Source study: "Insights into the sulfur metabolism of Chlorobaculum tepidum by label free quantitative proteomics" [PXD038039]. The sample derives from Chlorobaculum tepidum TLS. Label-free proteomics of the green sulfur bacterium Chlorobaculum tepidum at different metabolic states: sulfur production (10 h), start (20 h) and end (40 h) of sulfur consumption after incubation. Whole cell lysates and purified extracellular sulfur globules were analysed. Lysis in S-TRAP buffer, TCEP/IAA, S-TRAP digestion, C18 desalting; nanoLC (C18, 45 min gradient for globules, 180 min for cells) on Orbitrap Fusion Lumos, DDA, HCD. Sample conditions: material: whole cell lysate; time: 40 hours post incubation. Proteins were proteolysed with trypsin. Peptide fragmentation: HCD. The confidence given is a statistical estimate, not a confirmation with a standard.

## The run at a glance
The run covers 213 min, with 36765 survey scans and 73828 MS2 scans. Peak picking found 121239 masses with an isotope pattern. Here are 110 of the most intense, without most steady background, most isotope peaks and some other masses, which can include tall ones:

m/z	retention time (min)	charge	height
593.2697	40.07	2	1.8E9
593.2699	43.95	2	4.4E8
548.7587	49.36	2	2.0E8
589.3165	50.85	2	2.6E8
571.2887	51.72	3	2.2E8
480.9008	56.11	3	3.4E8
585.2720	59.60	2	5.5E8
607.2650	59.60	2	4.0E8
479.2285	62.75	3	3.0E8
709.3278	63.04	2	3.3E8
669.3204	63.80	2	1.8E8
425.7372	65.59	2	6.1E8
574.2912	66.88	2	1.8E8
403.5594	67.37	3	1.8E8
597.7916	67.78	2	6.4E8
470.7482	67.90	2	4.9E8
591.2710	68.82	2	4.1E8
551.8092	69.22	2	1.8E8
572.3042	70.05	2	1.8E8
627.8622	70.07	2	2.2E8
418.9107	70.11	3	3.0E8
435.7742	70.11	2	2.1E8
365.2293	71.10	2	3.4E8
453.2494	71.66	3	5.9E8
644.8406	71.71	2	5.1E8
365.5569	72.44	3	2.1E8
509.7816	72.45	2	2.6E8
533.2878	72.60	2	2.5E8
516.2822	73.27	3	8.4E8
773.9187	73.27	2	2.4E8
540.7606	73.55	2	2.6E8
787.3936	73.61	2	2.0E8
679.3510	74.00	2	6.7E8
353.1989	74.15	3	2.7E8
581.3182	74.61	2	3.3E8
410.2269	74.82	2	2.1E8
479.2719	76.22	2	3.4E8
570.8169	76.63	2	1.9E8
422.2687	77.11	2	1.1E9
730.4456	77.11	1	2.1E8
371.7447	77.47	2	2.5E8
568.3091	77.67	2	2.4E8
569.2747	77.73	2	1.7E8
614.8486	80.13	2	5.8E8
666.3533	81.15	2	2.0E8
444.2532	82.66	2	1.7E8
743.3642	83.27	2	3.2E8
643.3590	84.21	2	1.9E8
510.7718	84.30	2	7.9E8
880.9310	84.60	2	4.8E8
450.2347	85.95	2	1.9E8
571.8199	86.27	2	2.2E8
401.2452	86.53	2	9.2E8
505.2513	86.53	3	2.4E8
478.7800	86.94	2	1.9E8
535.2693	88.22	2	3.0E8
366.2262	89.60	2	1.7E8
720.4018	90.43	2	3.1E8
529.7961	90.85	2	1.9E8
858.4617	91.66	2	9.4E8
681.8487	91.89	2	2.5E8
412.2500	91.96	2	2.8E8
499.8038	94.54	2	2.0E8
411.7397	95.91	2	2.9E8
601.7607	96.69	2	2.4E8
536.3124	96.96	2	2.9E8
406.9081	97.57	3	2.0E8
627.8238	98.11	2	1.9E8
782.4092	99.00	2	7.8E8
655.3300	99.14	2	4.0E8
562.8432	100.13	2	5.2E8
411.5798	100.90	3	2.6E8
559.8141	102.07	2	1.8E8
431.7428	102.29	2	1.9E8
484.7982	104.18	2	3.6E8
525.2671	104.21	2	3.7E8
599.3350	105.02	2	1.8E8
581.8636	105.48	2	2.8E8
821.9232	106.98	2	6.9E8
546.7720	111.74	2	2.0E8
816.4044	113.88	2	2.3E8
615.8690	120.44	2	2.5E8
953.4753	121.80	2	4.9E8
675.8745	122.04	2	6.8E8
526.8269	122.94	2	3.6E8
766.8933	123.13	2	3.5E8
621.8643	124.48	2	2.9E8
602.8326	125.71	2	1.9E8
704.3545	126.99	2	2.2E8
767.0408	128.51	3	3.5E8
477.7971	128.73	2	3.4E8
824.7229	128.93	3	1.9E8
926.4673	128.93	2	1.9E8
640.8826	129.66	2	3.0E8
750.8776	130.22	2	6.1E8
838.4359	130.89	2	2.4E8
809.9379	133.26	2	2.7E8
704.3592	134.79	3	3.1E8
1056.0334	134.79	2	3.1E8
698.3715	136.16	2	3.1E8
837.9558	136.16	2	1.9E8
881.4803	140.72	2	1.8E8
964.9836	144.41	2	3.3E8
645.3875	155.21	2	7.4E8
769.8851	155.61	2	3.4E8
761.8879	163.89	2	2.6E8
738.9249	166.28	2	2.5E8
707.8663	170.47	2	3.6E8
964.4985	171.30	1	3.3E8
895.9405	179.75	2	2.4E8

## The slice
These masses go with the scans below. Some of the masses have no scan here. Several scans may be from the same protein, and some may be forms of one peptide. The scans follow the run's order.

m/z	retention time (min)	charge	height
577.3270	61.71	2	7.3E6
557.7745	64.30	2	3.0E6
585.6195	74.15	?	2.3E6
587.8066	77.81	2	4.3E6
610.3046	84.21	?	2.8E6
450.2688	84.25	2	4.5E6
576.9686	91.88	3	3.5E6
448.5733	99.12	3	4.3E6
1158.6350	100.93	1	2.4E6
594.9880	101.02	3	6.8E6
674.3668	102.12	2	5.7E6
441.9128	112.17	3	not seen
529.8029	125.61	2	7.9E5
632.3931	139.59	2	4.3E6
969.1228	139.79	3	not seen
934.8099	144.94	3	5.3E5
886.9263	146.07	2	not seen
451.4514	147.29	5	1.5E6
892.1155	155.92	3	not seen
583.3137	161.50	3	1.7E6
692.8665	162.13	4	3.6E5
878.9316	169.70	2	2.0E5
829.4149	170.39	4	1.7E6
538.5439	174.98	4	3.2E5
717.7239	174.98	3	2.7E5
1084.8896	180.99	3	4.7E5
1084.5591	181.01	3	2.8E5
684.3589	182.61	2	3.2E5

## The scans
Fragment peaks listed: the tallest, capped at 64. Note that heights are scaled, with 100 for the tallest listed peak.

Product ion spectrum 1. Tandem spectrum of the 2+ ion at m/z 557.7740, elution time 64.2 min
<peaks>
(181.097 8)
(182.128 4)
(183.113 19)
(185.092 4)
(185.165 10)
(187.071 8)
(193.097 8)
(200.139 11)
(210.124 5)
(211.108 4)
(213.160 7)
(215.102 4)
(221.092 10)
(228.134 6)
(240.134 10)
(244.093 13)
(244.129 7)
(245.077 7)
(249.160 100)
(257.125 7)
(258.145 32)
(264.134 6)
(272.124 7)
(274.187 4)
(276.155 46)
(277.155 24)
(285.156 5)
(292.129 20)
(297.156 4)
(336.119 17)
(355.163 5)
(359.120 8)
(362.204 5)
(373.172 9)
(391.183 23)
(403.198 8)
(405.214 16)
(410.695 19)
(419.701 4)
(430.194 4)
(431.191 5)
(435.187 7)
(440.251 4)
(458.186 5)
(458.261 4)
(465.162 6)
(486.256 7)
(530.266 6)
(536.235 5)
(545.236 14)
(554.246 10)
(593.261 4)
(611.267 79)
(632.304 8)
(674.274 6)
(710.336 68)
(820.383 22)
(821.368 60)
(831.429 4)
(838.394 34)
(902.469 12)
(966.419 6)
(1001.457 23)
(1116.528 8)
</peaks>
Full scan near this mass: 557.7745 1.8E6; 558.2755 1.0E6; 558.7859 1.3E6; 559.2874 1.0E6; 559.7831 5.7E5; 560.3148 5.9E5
Assigned peaks:
- y(2), 276.155
- y(3), 391.183
- y(4), 554.246
- y(5), 611.267
- y(6), 710.336
- y(7), 838.394
- y(7)^2+, 419.701
- y(8), 1001.457
- b(2), 277.155
- b(3), 405.214
- y(2)-18, 258.145
- y(3)-18, 373.172
- y(4)-18, 536.235
- y(5)-18, 593.261
- y(7)-18, 820.383
- y(7)-18^2+, 410.695
- a(2), 249.160
- internal-GY-28, 193.097
- internal-QV-28, 200.139
- internal-GY, 221.092
- internal-QV, 228.134
- internal-DE, 245.077
- internal-YQ-28, 264.134
- internal-QVG, 285.156
- internal-YQ, 292.129
- internal-GYD, 336.119
- internal-VGYD, 435.187
- internal-GYDE, 465.162
First choice: LYQVGYDEK
Confidence: very strong

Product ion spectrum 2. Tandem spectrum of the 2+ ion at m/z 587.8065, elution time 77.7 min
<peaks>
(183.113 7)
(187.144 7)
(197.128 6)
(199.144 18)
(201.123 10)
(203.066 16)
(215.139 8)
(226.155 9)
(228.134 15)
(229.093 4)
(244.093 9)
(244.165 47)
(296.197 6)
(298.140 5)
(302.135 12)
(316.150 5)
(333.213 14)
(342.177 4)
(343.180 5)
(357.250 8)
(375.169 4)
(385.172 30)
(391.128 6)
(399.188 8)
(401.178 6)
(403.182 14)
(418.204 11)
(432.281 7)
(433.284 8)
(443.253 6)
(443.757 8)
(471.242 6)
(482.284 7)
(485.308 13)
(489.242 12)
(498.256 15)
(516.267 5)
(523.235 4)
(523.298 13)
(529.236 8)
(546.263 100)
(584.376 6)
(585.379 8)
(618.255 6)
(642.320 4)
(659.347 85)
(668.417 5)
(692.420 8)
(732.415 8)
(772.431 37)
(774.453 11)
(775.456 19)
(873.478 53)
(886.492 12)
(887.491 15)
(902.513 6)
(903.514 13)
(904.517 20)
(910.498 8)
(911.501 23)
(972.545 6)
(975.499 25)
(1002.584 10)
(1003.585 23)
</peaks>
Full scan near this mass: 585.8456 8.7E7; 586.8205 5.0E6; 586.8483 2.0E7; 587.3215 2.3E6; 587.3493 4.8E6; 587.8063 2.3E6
Assigned peaks:
- y(4), 418.204
- y(5), 489.242
- y(6), 546.263
- y(7), 659.347
- y(8), 772.431
- y(9), 873.478
- y(10), 972.545
- b(2), 203.066
- b(3), 302.135
- b(4), 403.182
- b(5), 516.267
- y(4)-17, 401.178
- y(6)-17, 529.236
- y(7)-17, 642.320
- b(4)-18, 385.172
- b(5)-18, 498.256
- internal-VT-18, 183.113
- internal-TL-28, 187.144
- internal-TL-18, 197.128
- internal-VT, 201.123
- internal-TL, 215.139
- internal-GGE, 244.093
- internal-DVT-18, 298.140
- internal-DVT, 316.150
First choice: SDVTLIGAGGER
Confidence: very strong

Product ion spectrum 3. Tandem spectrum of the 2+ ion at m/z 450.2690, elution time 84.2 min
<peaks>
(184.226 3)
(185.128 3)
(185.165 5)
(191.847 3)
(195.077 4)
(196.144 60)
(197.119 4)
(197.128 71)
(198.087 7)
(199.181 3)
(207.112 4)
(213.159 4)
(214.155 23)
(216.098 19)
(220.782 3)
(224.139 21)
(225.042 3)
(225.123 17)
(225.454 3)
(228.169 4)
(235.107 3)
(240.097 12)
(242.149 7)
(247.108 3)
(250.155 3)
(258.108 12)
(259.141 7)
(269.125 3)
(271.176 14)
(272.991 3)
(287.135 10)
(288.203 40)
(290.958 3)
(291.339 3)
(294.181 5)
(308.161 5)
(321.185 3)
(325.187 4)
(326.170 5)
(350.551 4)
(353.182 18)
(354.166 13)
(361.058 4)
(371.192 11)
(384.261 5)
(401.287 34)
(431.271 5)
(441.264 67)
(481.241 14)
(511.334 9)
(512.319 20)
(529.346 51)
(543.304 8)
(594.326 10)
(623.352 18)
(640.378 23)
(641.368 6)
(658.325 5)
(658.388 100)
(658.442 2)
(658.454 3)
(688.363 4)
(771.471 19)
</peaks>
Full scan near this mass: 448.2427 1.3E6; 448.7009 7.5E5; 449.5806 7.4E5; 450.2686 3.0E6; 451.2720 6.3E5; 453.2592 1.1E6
Assigned peaks:
- y(2), 288.203
- y(3), 401.287
- y(4), 529.346
- y(5), 658.388
- y(6), 771.471
- b(2), 242.149
- b(3), 371.192
- y(2)-17, 271.176
- y(3)-17, 384.261
- y(4)-18, 511.334
- y(4)-17, 512.319
- y(5)-18, 640.378
- y(5)-17, 641.368
- y(5)-17^2+, 321.185
- b(2)-18, 224.139
- b(2)-17, 225.123
- b(3)-18, 353.182
- b(3)-17, 354.166
- b(4)-18, 481.241
- b(5)-18, 594.326
- a(2), 214.155
- p-18^2+, 441.264
- internal-EQ-18, 240.097
- internal-EQ, 258.108
First choice: QLEQILR
Confidence: very strong

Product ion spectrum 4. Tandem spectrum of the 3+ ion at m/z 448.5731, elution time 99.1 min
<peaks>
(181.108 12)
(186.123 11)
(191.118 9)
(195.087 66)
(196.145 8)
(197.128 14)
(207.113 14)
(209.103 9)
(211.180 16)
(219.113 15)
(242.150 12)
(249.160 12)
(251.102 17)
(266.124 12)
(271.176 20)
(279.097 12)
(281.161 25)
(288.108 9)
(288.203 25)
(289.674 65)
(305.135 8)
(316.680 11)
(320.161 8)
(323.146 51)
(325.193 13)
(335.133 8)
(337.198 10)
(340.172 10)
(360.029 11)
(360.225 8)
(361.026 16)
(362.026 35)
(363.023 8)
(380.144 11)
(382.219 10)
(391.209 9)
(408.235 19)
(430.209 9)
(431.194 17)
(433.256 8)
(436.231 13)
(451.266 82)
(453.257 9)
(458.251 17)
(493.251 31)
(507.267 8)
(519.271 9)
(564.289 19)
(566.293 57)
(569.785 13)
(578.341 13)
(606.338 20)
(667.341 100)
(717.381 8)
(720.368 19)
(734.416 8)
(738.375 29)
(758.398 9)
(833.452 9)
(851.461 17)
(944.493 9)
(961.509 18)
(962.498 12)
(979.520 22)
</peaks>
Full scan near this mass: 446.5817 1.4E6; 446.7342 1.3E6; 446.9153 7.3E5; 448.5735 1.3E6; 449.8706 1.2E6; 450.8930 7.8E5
Assigned peaks:
- y(2), 288.203
- y(3), 451.266
- y(4), 566.293
- y(5), 667.341
- y(6), 738.375
- y(7), 851.461
- y(8), 979.520
- b(5), 493.251
- b(6), 606.338
- y(2)-17, 271.176
- y(3)-18, 433.256
- y(6)-18, 720.368
- y(7)-18, 833.452
- y(8)-18, 961.509
- y(8)-17, 962.498
- a(6), 578.341
- internal-GHQ, 323.146
- internal-TDY, 380.144
- internal-LGHQ, 436.231
First choice: GLGHQIATDYIR
Confidence: very strong

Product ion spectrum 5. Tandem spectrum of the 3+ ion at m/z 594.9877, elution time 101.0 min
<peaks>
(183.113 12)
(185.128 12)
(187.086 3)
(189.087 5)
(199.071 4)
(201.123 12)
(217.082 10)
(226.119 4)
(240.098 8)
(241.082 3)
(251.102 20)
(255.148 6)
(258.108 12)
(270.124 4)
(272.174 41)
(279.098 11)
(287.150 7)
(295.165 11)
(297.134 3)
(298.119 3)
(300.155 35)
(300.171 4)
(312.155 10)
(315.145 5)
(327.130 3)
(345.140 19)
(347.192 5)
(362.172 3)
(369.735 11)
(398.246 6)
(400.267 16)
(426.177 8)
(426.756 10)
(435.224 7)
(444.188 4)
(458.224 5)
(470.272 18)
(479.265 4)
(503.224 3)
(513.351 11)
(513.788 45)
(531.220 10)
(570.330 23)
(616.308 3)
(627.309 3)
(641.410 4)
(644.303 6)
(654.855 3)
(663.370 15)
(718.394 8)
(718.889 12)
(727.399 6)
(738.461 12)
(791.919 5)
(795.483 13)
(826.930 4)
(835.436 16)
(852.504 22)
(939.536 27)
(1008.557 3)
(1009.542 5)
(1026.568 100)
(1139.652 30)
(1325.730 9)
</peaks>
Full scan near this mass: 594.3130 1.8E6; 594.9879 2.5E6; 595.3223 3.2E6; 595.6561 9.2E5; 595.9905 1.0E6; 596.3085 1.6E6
Assigned peaks:
- y(2), 272.174
- y(3), 400.267
- y(4), 513.351
- y(5), 641.410
- y(6), 738.461
- y(6)^2+, 369.735
- y(7), 795.483
- y(7)^2+, 398.246
- y(8), 852.504
- y(8)^2+, 426.756
- y(9), 939.536
- y(9)^2+, 470.272
- y(10), 1026.568
- y(10)^2+, 513.788
- y(11), 1139.652
- y(11)^2+, 570.330
- y(12), 1325.730
- y(12)^2+, 663.370
- y(13)^2+, 727.399
- y(14)^2+, 791.919
- y(15)^2+, 835.436
- b(2), 201.123
- b(4), 458.224
- b(5), 644.303
- y(2)-17, 255.148
- y(10)-18, 1008.557
- y(10)-17, 1009.542
- y(12)-17^2+, 654.855
- y(13)-18^2+, 718.394
- y(13)-17^2+, 718.889
- y(15)-17^2+, 826.930
- b(2)-18, 183.113
- b(3)-18, 312.155
- a(5), 616.308
- internal-SE-28, 189.087
- internal-SE-18, 199.071
- internal-SE, 217.082
- internal-PQ, 226.119
- internal-EQ-18, 240.098
- internal-EQ, 258.108
- internal-QW-28, 287.150
- internal-WI, 300.171
- internal-QW, 315.145
- internal-SEQ-18, 327.130
- internal-SEQ, 345.140
- internal-EQW-18, 426.177
- internal-EQW, 444.188
- internal-SEQW, 531.220
First choice: ISEQWISSGGPQLKPR
Confidence: very strong

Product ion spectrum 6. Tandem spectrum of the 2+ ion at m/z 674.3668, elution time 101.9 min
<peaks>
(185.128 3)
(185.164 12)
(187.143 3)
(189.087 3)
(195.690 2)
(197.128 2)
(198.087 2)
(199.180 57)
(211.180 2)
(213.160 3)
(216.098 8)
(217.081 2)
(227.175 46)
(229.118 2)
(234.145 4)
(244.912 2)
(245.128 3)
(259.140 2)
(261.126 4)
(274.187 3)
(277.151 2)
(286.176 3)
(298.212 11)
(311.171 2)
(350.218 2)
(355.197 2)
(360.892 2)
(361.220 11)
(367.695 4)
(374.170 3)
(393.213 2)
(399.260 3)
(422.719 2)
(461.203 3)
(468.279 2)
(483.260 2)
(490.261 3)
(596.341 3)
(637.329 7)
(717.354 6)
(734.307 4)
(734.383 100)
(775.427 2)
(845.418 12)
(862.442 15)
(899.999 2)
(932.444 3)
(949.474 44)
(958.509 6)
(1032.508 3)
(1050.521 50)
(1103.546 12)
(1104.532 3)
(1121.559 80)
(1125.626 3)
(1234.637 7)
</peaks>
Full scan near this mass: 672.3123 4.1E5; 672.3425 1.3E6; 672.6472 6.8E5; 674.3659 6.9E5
Assigned peaks:
- y(2), 274.187
- y(3), 361.220
- y(4), 490.261
- y(5), 637.329
- y(6), 734.383
- y(6)^2+, 367.695
- y(7), 862.442
- y(8), 949.474
- y(9), 1050.521
- y(10), 1121.559
- y(11), 1234.637
- b(2), 227.175
- b(3), 298.212
- b(4), 399.260
- y(6)-17, 717.354
- y(7)-17, 845.418
- y(7)-18^2+, 422.719
- y(8)-17, 932.444
- y(9)-18, 1032.508
- y(10)-18, 1103.546
- y(10)-17, 1104.532
- b(5)-18, 468.279
- b(6)-18, 596.341
- a(2), 199.180
- internal-LA, 185.128
- internal-TS, 189.087
- internal-SQ-18, 198.087
- internal-SQ, 216.098
- internal-ES, 217.081
- internal-PF, 245.128
- internal-LAT, 286.176
- internal-PFE, 374.170
- internal-PFES, 461.203
First choice: LLATSQPFESVR
Confidence: very strong

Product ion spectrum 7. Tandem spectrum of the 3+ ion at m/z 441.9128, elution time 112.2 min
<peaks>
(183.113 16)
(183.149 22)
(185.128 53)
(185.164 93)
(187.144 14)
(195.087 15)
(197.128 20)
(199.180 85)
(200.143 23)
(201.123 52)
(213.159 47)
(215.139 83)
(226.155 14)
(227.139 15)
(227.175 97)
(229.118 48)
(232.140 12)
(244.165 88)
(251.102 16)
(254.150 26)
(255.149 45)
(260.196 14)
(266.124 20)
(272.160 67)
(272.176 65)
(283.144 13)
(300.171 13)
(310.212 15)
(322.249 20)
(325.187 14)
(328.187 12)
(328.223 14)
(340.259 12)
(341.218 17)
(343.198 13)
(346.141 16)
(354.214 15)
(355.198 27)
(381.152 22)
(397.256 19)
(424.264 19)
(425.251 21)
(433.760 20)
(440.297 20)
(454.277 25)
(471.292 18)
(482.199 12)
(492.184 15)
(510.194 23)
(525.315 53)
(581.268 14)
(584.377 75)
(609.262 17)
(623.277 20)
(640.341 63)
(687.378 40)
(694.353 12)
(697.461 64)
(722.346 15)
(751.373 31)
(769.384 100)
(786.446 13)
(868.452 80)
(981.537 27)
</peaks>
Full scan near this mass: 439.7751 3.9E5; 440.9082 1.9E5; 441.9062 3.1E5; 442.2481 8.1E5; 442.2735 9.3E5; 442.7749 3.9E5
Assigned peaks:
- y(2), 260.196
- y(3), 397.256
- y(4), 454.277
- y(5), 525.315
- y(6), 640.341
- y(7), 769.384
- y(8), 868.452
- y(9), 981.537
- b(2), 185.128
- b(3), 272.160
- b(4), 343.198
- y(7)-18, 751.373
- b(3)-18, 254.150
- b(4)-18, 325.187
- a(3), 244.165
- internal-AGH, 266.124
- internal-DAGH, 381.152
First choice: ALSALVEDAGHLK
Confidence: very strong

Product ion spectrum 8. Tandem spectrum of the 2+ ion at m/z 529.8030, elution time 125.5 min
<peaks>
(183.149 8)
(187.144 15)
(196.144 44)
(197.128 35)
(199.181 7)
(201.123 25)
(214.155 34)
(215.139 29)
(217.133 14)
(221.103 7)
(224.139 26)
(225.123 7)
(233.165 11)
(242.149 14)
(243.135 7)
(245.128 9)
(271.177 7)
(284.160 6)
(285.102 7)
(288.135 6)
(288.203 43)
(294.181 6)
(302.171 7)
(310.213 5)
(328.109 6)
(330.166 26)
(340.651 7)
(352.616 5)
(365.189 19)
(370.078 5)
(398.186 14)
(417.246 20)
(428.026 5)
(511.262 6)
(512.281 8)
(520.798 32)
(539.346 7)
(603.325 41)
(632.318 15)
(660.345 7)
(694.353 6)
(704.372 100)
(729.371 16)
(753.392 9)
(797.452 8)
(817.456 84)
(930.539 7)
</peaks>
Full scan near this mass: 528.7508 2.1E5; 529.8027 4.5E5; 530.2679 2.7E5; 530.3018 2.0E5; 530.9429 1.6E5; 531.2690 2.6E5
Assigned peaks:
- y(2), 288.203
- y(3), 417.246
- y(4), 603.325
- y(5), 704.372
- y(6), 817.456
- y(7), 930.539
- b(2), 242.149
- y(2)-17, 271.177
- b(2)-18, 224.139
- b(2)-17, 225.123
- b(6)-18, 753.392
- a(2), 214.155
- p-18^2+, 520.798
- internal-IT-28, 187.144
- internal-IT-18, 197.128
- internal-IT, 215.139
- internal-EI, 243.135
- internal-TW, 288.135
First choice: QLITWEIR
Confidence: very strong

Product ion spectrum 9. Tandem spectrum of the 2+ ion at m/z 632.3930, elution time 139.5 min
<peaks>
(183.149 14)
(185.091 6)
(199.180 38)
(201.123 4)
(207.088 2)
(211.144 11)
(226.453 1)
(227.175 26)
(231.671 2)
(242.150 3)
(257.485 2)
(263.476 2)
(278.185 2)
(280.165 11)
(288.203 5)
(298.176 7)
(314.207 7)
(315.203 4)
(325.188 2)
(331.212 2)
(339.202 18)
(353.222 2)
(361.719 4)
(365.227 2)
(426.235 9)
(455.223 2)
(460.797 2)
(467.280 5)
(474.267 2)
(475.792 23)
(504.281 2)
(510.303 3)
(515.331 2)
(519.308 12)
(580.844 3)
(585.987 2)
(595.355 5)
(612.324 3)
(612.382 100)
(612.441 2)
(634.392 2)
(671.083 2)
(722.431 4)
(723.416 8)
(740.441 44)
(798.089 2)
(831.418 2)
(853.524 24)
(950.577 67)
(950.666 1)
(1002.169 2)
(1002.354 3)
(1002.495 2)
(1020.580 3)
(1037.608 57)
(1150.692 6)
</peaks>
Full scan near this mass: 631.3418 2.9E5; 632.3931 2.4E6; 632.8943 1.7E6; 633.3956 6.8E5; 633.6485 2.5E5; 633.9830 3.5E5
Assigned peaks:
- y(2), 288.203
- y(4), 515.331
- y(5), 612.382
- y(6), 740.441
- y(7), 853.524
- y(8), 950.577
- y(8)^2+, 475.792
- y(9), 1037.608
- y(9)^2+, 519.308
- y(10), 1150.692
- b(2), 227.175
- b(3), 314.207
- y(5)-17, 595.355
- y(6)-17, 723.416
- y(8)-17^2+, 467.280
- y(9)-17, 1020.580
- y(9)-18^2+, 510.303
- b(6)-18, 634.392
- a(2), 199.180
- internal-PL-28, 183.149
- internal-SP, 185.091
- internal-LS, 201.123
- internal-PL, 211.144
- internal-LQ, 242.150
- internal-LSP-18, 280.165
- internal-LSP, 298.176
- internal-PNL, 325.188
- internal-PLQ, 339.202
- internal-SPLQ, 426.235
First choice: LLSPLQPNLLR
Confidence: very strong

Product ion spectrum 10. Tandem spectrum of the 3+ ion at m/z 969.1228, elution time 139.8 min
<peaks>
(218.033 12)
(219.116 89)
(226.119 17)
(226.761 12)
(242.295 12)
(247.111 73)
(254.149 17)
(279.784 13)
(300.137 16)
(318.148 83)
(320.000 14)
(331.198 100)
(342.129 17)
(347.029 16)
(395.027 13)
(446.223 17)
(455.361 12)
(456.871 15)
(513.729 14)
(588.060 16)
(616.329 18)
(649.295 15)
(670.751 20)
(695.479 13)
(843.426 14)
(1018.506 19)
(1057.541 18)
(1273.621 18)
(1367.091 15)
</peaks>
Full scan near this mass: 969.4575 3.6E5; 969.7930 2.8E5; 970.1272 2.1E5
Assigned peaks:
- y(3), 331.198
- y(4), 446.223
- y(6), 616.329
- y(11), 1057.541
- y(13), 1273.621
- b(2), 247.111
- b(3), 318.148
- b(3)-64, 254.149
- b(3)-18, 300.137
- a(2), 219.116
- internal-PED, 342.129
- internal-PEDLGH, 649.295
First choice: M[+15.9949]VAFGYGEPEDLGHIESGGVIDVADPSK
Confidence: strong

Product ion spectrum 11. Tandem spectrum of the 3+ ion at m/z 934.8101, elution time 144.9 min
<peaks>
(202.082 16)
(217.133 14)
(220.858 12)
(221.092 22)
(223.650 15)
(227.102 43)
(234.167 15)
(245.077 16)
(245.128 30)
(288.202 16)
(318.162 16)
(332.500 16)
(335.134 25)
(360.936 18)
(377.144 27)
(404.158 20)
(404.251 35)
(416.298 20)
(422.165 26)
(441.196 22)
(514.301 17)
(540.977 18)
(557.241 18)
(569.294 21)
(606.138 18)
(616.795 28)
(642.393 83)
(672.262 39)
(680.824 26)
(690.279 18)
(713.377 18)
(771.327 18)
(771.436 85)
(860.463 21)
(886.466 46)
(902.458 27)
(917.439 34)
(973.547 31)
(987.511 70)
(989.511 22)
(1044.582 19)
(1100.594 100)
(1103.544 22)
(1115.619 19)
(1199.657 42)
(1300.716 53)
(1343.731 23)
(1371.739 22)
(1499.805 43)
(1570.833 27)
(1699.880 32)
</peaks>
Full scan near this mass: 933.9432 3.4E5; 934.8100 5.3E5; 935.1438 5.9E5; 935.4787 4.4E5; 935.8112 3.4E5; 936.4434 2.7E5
Assigned peaks:
- y(3), 416.298
- y(5), 642.393
- y(6), 771.436
- y(7), 886.466
- y(8), 987.511
- y(9), 1100.594
- y(10), 1199.657
- y(11), 1300.716
- y(12), 1371.739
- y(14), 1499.805
- y(15), 1570.833
- y(16), 1699.880
- b(2), 221.092
- b(3), 335.134
- b(4), 422.165
- b(11), 1103.544
- y(13)-17^2+, 713.377
- b(4)-18, 404.158
- internal-NS, 202.082
- internal-PE, 227.102
- internal-DE, 245.077
- internal-PEATGL, 569.294
First choice: YGNSPEATGLIEAGAATVITDEPELRK
Confidence: very strong

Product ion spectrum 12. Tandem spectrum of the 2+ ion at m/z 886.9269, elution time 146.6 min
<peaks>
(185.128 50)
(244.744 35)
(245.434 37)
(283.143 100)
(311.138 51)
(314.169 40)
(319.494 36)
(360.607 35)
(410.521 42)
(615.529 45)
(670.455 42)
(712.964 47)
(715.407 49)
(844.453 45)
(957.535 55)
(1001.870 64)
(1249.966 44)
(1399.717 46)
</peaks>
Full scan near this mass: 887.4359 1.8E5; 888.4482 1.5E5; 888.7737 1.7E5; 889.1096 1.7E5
Assigned peaks:
- y(6), 715.407
- y(7), 844.453
- y(8), 957.535
- b(2), 311.138
- a(2), 283.143
First choice: FYASEAM[+15.9949]LEQILADR
Confidence: strong

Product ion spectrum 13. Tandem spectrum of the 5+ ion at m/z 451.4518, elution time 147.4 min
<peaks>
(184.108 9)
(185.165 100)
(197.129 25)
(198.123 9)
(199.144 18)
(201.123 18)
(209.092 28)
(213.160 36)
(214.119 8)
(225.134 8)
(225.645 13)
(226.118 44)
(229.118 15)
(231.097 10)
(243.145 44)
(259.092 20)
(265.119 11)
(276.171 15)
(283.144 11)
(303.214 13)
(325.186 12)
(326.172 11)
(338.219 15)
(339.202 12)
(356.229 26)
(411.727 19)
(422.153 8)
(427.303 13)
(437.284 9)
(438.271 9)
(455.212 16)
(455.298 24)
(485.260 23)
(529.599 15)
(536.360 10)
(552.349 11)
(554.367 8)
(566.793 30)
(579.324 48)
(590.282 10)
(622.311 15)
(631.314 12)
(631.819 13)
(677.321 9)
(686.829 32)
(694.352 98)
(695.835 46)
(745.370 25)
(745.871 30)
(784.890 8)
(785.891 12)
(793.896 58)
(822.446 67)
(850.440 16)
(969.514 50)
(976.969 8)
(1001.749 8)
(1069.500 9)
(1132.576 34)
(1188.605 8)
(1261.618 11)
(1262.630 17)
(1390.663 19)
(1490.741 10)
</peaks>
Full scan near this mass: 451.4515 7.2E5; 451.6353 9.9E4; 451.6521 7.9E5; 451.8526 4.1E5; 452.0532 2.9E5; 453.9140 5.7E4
Assigned peaks: none made
First choice: none found

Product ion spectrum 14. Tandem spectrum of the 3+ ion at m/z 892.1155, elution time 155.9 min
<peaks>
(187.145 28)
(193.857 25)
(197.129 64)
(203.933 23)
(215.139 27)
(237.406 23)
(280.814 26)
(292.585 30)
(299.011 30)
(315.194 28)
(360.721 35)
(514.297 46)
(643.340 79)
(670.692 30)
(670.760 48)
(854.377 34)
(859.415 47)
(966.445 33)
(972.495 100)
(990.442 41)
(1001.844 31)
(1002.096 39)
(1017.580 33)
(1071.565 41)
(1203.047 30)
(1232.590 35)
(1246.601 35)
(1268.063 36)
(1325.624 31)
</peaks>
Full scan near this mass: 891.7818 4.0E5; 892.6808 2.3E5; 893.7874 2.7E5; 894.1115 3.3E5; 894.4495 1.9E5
Against scan 11, the neutral mass is about 128.08 Da lighter. Moved by the same mass: that scan's y(5) to 514.297 (y(4) here), y(6) to 643.340 (y(5) here), y(8) to 859.415 (y(7) here), y(9) to 972.495 (y(8) here), y(10) to 1071.565 (y(9) here).
Assigned peaks:
- y(4), 514.297
- y(5), 643.340
- y(7), 859.415
- y(8), 972.495
- y(9), 1071.565
- b(10), 990.442
First choice: YGNSPEATGLIEAGAATVITDEPELR
Confidence: strong

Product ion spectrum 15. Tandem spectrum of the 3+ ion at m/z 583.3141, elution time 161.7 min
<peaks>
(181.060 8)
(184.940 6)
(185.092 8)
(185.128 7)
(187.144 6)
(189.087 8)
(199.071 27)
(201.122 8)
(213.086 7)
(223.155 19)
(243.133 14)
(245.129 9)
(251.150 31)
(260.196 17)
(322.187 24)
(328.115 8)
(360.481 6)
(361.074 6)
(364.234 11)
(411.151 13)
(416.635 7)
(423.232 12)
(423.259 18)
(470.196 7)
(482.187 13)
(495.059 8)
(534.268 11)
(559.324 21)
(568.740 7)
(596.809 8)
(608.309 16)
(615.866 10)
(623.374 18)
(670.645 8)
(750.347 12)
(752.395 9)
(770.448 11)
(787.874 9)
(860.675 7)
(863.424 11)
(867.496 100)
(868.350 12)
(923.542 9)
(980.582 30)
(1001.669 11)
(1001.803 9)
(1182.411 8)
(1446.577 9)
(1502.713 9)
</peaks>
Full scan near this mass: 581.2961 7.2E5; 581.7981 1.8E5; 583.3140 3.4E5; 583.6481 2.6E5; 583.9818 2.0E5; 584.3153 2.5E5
Assigned peaks:
- y(2), 260.196
- y(3), 423.259
- y(5), 623.374
- y(6), 770.448
- y(7), 867.496
- y(8), 980.582
- y(9)^2+, 559.324
- y(10)^2+, 615.866
- b(2)-18, 199.071
- b(3)-18, 328.115
- b(7)-18, 750.347
- b(8)-18, 863.424
- a(2), 189.087
- internal-AI, 185.128
- internal-SI, 201.122
- internal-IH-28, 223.155
- internal-PF, 245.129
- internal-IH, 251.150
- internal-AIH, 322.187
- internal-IHL, 364.234
- internal-TAIH, 423.232
- internal-PFSIY, 608.309
First choice: ESETAIHLPFSIYLK
Confidence: very strong

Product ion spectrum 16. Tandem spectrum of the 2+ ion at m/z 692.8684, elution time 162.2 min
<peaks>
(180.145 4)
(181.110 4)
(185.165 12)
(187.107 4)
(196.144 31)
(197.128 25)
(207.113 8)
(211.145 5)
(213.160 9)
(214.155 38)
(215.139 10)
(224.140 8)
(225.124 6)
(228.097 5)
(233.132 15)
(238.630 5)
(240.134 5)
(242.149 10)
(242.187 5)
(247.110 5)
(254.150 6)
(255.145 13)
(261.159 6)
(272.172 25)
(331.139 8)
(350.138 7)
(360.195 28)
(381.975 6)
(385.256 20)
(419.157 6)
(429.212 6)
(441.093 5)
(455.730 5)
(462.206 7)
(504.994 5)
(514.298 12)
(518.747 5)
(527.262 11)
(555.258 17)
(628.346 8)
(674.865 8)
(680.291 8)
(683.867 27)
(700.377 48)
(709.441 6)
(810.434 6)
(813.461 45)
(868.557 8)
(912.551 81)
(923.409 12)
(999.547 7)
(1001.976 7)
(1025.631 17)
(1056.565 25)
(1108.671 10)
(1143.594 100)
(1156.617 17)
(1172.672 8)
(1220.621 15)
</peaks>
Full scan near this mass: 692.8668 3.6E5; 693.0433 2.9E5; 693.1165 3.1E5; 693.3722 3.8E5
Assigned peaks:
- y(2), 272.172
- y(3), 385.256
- y(4), 514.298
- y(5), 700.377
- y(6), 813.461
- y(7), 999.547
- y(8), 1056.565
- y(9), 1143.594
- b(2), 242.149
- y(2)-17, 255.145
- b(2)-18, 224.140
- b(2)-17, 225.124
- b(5)-17, 555.258
- a(2), 214.155
- p-18^2+, 683.867
- internal-IP, 211.145
- internal-SGW, 331.139
- internal-LWE, 429.212
First choice: QISGWLWEIPR
Confidence: strong

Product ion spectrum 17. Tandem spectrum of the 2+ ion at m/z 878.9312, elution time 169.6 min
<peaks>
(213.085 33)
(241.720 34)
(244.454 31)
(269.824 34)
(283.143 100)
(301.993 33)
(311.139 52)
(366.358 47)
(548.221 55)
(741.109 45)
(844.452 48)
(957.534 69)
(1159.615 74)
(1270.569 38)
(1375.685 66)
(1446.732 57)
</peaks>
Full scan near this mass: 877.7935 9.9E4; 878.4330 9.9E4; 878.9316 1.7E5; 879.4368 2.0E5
Relative to scan 12, the neutral mass is about 15.99 Da lighter. The peaks in common include that scan's b(2), y(7) and y(8).
Assigned peaks:
- y(7), 844.452
- y(8), 957.534
- y(10), 1159.615
- y(12), 1375.685
- y(13), 1446.732
- b(2), 311.139
- a(2), 283.143
First choice: FYASEAMLEQILADR
Confidence: strong

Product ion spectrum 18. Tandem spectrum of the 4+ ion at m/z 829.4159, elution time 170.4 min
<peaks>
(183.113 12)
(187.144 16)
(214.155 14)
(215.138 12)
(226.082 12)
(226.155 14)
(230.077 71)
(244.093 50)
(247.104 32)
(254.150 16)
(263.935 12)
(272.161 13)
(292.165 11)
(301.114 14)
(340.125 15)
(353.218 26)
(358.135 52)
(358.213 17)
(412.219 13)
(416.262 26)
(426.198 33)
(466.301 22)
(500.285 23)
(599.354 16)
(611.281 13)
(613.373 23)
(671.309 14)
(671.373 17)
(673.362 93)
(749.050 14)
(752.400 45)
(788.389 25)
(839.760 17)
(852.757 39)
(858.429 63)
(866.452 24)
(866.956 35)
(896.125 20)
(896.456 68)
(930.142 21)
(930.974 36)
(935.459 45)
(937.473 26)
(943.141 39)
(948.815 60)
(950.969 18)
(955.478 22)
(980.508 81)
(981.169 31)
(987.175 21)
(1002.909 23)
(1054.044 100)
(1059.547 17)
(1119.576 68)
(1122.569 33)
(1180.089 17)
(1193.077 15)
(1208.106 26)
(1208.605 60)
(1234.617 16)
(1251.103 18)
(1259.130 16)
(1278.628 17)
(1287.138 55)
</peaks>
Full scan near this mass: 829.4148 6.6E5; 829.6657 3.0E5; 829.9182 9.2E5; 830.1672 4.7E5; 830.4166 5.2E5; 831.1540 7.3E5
Assigned peaks:
- y(4), 416.262
- y(6), 673.362
- y(7), 788.389
- y(8), 935.459
- y(10), 1119.576
- y(13)^2+, 752.400
- y(15)^2+, 866.452
- y(16)^2+, 930.974
- y(17)^2+, 980.508
- y(18)^2+, 1054.044
- y(19)^2+, 1122.569
- y(21)^2+, 1208.106
- y(23)^2+, 1287.138
- y(23)^3+, 858.429
- y(24)^3+, 896.125
- y(26)^3+, 948.815
- b(3), 230.077
- b(4), 358.135
- y(23)-17^2+, 1278.628
- b(4)-18, 340.125
- b(7)-18, 611.281
- internal-TL-28, 187.144
- internal-TL, 215.138
- internal-DQ, 244.093
- internal-LGT-18, 254.150
- internal-LGT, 272.161
- internal-GDQ, 301.114
- y(15)^2+ M+1, 866.956
- y(21)^2+ M+1, 1208.605
First choice: GGDQLGTLGTGNHFVEIDRIDAIFDQEAAVR
Confidence: very strong

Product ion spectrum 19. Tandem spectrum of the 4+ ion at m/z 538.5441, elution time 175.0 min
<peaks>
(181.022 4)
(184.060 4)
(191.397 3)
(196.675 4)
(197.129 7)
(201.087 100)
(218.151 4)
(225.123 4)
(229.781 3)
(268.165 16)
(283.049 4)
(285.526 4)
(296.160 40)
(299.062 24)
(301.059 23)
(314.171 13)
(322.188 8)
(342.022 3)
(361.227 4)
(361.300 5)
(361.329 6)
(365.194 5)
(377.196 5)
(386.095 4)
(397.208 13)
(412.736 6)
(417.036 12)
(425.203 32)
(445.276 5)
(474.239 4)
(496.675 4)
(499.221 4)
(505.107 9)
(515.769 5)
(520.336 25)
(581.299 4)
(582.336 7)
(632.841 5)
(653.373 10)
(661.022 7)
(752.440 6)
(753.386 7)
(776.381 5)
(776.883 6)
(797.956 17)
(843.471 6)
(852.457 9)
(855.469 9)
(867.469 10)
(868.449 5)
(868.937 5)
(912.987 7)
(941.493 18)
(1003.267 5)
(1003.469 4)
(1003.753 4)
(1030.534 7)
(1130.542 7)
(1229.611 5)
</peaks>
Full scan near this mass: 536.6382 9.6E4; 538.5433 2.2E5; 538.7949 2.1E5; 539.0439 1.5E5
Assigned peaks:
- y(2), 218.151
- y(4), 445.276
- y(5), 582.336
- y(6), 653.373
- y(7), 752.440
- y(8), 867.469
- y(9), 1030.534
- y(9)^2+, 515.769
- y(14)^2+, 797.956
- y(15)^2+, 855.469
- y(16)^2+, 912.987
- y(17)^2+, 941.493
- y(18)^3+, 661.022
First choice: AVVGDDPLRVVYDVAHNIAK
Confidence: very strong

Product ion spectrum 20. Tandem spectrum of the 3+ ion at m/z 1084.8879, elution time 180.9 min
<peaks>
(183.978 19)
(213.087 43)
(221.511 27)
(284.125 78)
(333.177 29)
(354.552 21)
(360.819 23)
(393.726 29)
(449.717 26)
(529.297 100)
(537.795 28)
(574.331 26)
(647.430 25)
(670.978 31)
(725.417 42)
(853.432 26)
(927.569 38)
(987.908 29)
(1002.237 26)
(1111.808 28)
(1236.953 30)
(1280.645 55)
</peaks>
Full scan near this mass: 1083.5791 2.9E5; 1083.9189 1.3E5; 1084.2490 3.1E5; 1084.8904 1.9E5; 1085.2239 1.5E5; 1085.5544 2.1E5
Assigned peaks:
- y(3), 333.177
- y(5), 529.297
- y(7), 725.417
- y(13), 1280.645
- b(9)-18, 853.432
- internal-PDA, 284.125
First choice: AEWAGIGSVTVLDYLPDALPDANGTPVPVEGK via the M+1 peak
Confidence: weak

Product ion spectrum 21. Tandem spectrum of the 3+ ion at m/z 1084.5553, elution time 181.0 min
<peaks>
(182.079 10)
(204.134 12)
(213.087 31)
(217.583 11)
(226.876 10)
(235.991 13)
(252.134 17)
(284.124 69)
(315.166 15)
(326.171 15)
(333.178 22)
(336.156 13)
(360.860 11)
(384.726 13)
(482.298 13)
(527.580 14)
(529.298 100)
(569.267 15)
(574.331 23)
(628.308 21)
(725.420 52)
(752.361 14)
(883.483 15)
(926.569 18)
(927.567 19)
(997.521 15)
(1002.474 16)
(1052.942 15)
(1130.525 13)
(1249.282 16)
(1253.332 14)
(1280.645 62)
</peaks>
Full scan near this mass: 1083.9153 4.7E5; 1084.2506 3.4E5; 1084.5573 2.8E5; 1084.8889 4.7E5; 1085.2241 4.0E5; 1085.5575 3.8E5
Assigned peaks:
- y(2), 204.134
- y(3), 333.178
- y(5), 529.298
- y(7), 725.420
- y(9), 883.483
- y(10), 997.521
- y(13), 1280.645
- b(6), 628.308
- y(3)-18, 315.166
- internal-PD, 213.087
- internal-PDA, 284.124
- internal-LPD, 326.171
First choice: AEWAGIGSVTVLDYLPDALPDANGTPVPVEGK
Confidence: strong

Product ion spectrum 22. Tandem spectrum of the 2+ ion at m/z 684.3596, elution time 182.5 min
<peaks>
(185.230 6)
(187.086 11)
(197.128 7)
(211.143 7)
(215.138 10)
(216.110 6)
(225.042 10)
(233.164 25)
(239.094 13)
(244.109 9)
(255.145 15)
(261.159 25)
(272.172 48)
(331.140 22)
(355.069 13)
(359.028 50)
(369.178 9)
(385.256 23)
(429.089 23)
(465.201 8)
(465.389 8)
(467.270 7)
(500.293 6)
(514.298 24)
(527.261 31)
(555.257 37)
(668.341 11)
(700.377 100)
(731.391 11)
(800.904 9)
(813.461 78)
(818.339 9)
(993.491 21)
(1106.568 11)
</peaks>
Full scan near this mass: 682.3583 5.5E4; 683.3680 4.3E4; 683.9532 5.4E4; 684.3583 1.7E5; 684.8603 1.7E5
Against scan 16, this peptide measures about 17.02 Da lighter. Recurring here: that scan's y(2), y(3), y(4), y(5) and y(6).
Assigned peaks:
- y(2), 272.172
- y(3), 385.256
- y(4), 514.298
- y(5), 700.377
- y(6), 813.461
- b(4), 369.178
- b(5), 555.257
- b(6), 668.341
- y(2)-17, 255.145
- a(2), 197.128
- a(5), 527.261
- internal-IP, 211.143
- internal-GW, 244.109
- internal-SGW, 331.140
First choice: [-17.0265]-QISGWLWEIPR
Confidence: very strong

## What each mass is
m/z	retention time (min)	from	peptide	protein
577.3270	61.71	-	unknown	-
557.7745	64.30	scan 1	LYQVGYDEK	ResB-like domain-containing protein (Q8KC66)
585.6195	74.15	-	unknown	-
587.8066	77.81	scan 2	SDVTLIGAGGER	ResB-like domain-containing protein (Q8KC66)
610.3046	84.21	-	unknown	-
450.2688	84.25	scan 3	QLEQILR	rtcB
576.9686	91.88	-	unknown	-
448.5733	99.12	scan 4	GLGHQIATDYIR	rtcB
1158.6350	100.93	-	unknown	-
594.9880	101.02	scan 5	ISEQWISSGGPQLKPR	ResB-like domain-containing protein (Q8KC66)
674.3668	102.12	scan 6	LLATSQPFESVR	rtcB
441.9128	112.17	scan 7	ALSALVEDAGHLK	kdtA
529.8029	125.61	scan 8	QLITWEIR	rtcB
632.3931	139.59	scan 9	LLSPLQPNLLR	kdtA
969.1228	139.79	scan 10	M[+15.9949]VAFGYGEPEDLGHIESGGVIDVADPSK	rtcB
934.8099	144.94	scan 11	YGNSPEATGLIEAGAATVITDEPELRK	kdtA
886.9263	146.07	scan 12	FYASEAM[+15.9949]LEQILADR	rtcB
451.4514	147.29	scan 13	unknown	-
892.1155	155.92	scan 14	YGNSPEATGLIEAGAATVITDEPELR	kdtA
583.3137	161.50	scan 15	ESETAIHLPFSIYLK	ResB-like domain-containing protein (Q8KC66)
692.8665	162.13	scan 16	QISGWLWEIPR	rtcB
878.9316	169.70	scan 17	FYASEAMLEQILADR	rtcB
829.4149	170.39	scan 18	GGDQLGTLGTGNHFVEIDRIDAIFDQEAAVR	rtcB
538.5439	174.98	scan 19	AVVGDDPLRVVYDVAHNIAK	rtcB
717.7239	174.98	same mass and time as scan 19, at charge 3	AVVGDDPLRVVYDVAHNIAK	rtcB
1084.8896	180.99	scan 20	AEWAGIGSVTVLDYLPDALPDANGTPVPVEGK via the M+1 peak (uncertain)	ResB-like domain-containing protein (Q8KC66), if the peptide is right
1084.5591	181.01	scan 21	AEWAGIGSVTVLDYLPDALPDANGTPVPVEGK	ResB-like domain-containing protein (Q8KC66)
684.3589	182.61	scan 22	[-17.0265]-QISGWLWEIPR	rtcB

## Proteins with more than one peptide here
- Scans 1, 2, 5, 15 and 21: 5 peptides of ResB-like domain-containing protein (CT1560, Q8KC66). These scans cover residues 196-210, 248-279, 295-310, 331-342 and 360-368 of its 414 residues. Scan 20 may belong here too.
- Scans 3, 4, 6, 8, 10, 12, 16, 17, 18, 19 and 22: 9 peptides of tRNA-splicing ligase RtcB (rtcB, Q8KET1). These scans cover residues 8-18, 30-44, 104-115, 145-151, 157-184, 193-223, 241-252, 299-306 and 311-330 of its 465 residues.
- Scans 7, 9, 11 and 14: 4 peptides of 3-deoxy-D-manno-octulosonic acid transferase (kdtA, Q8KET9). These scans cover residues 11-21 and 357-396 of its 428 residues.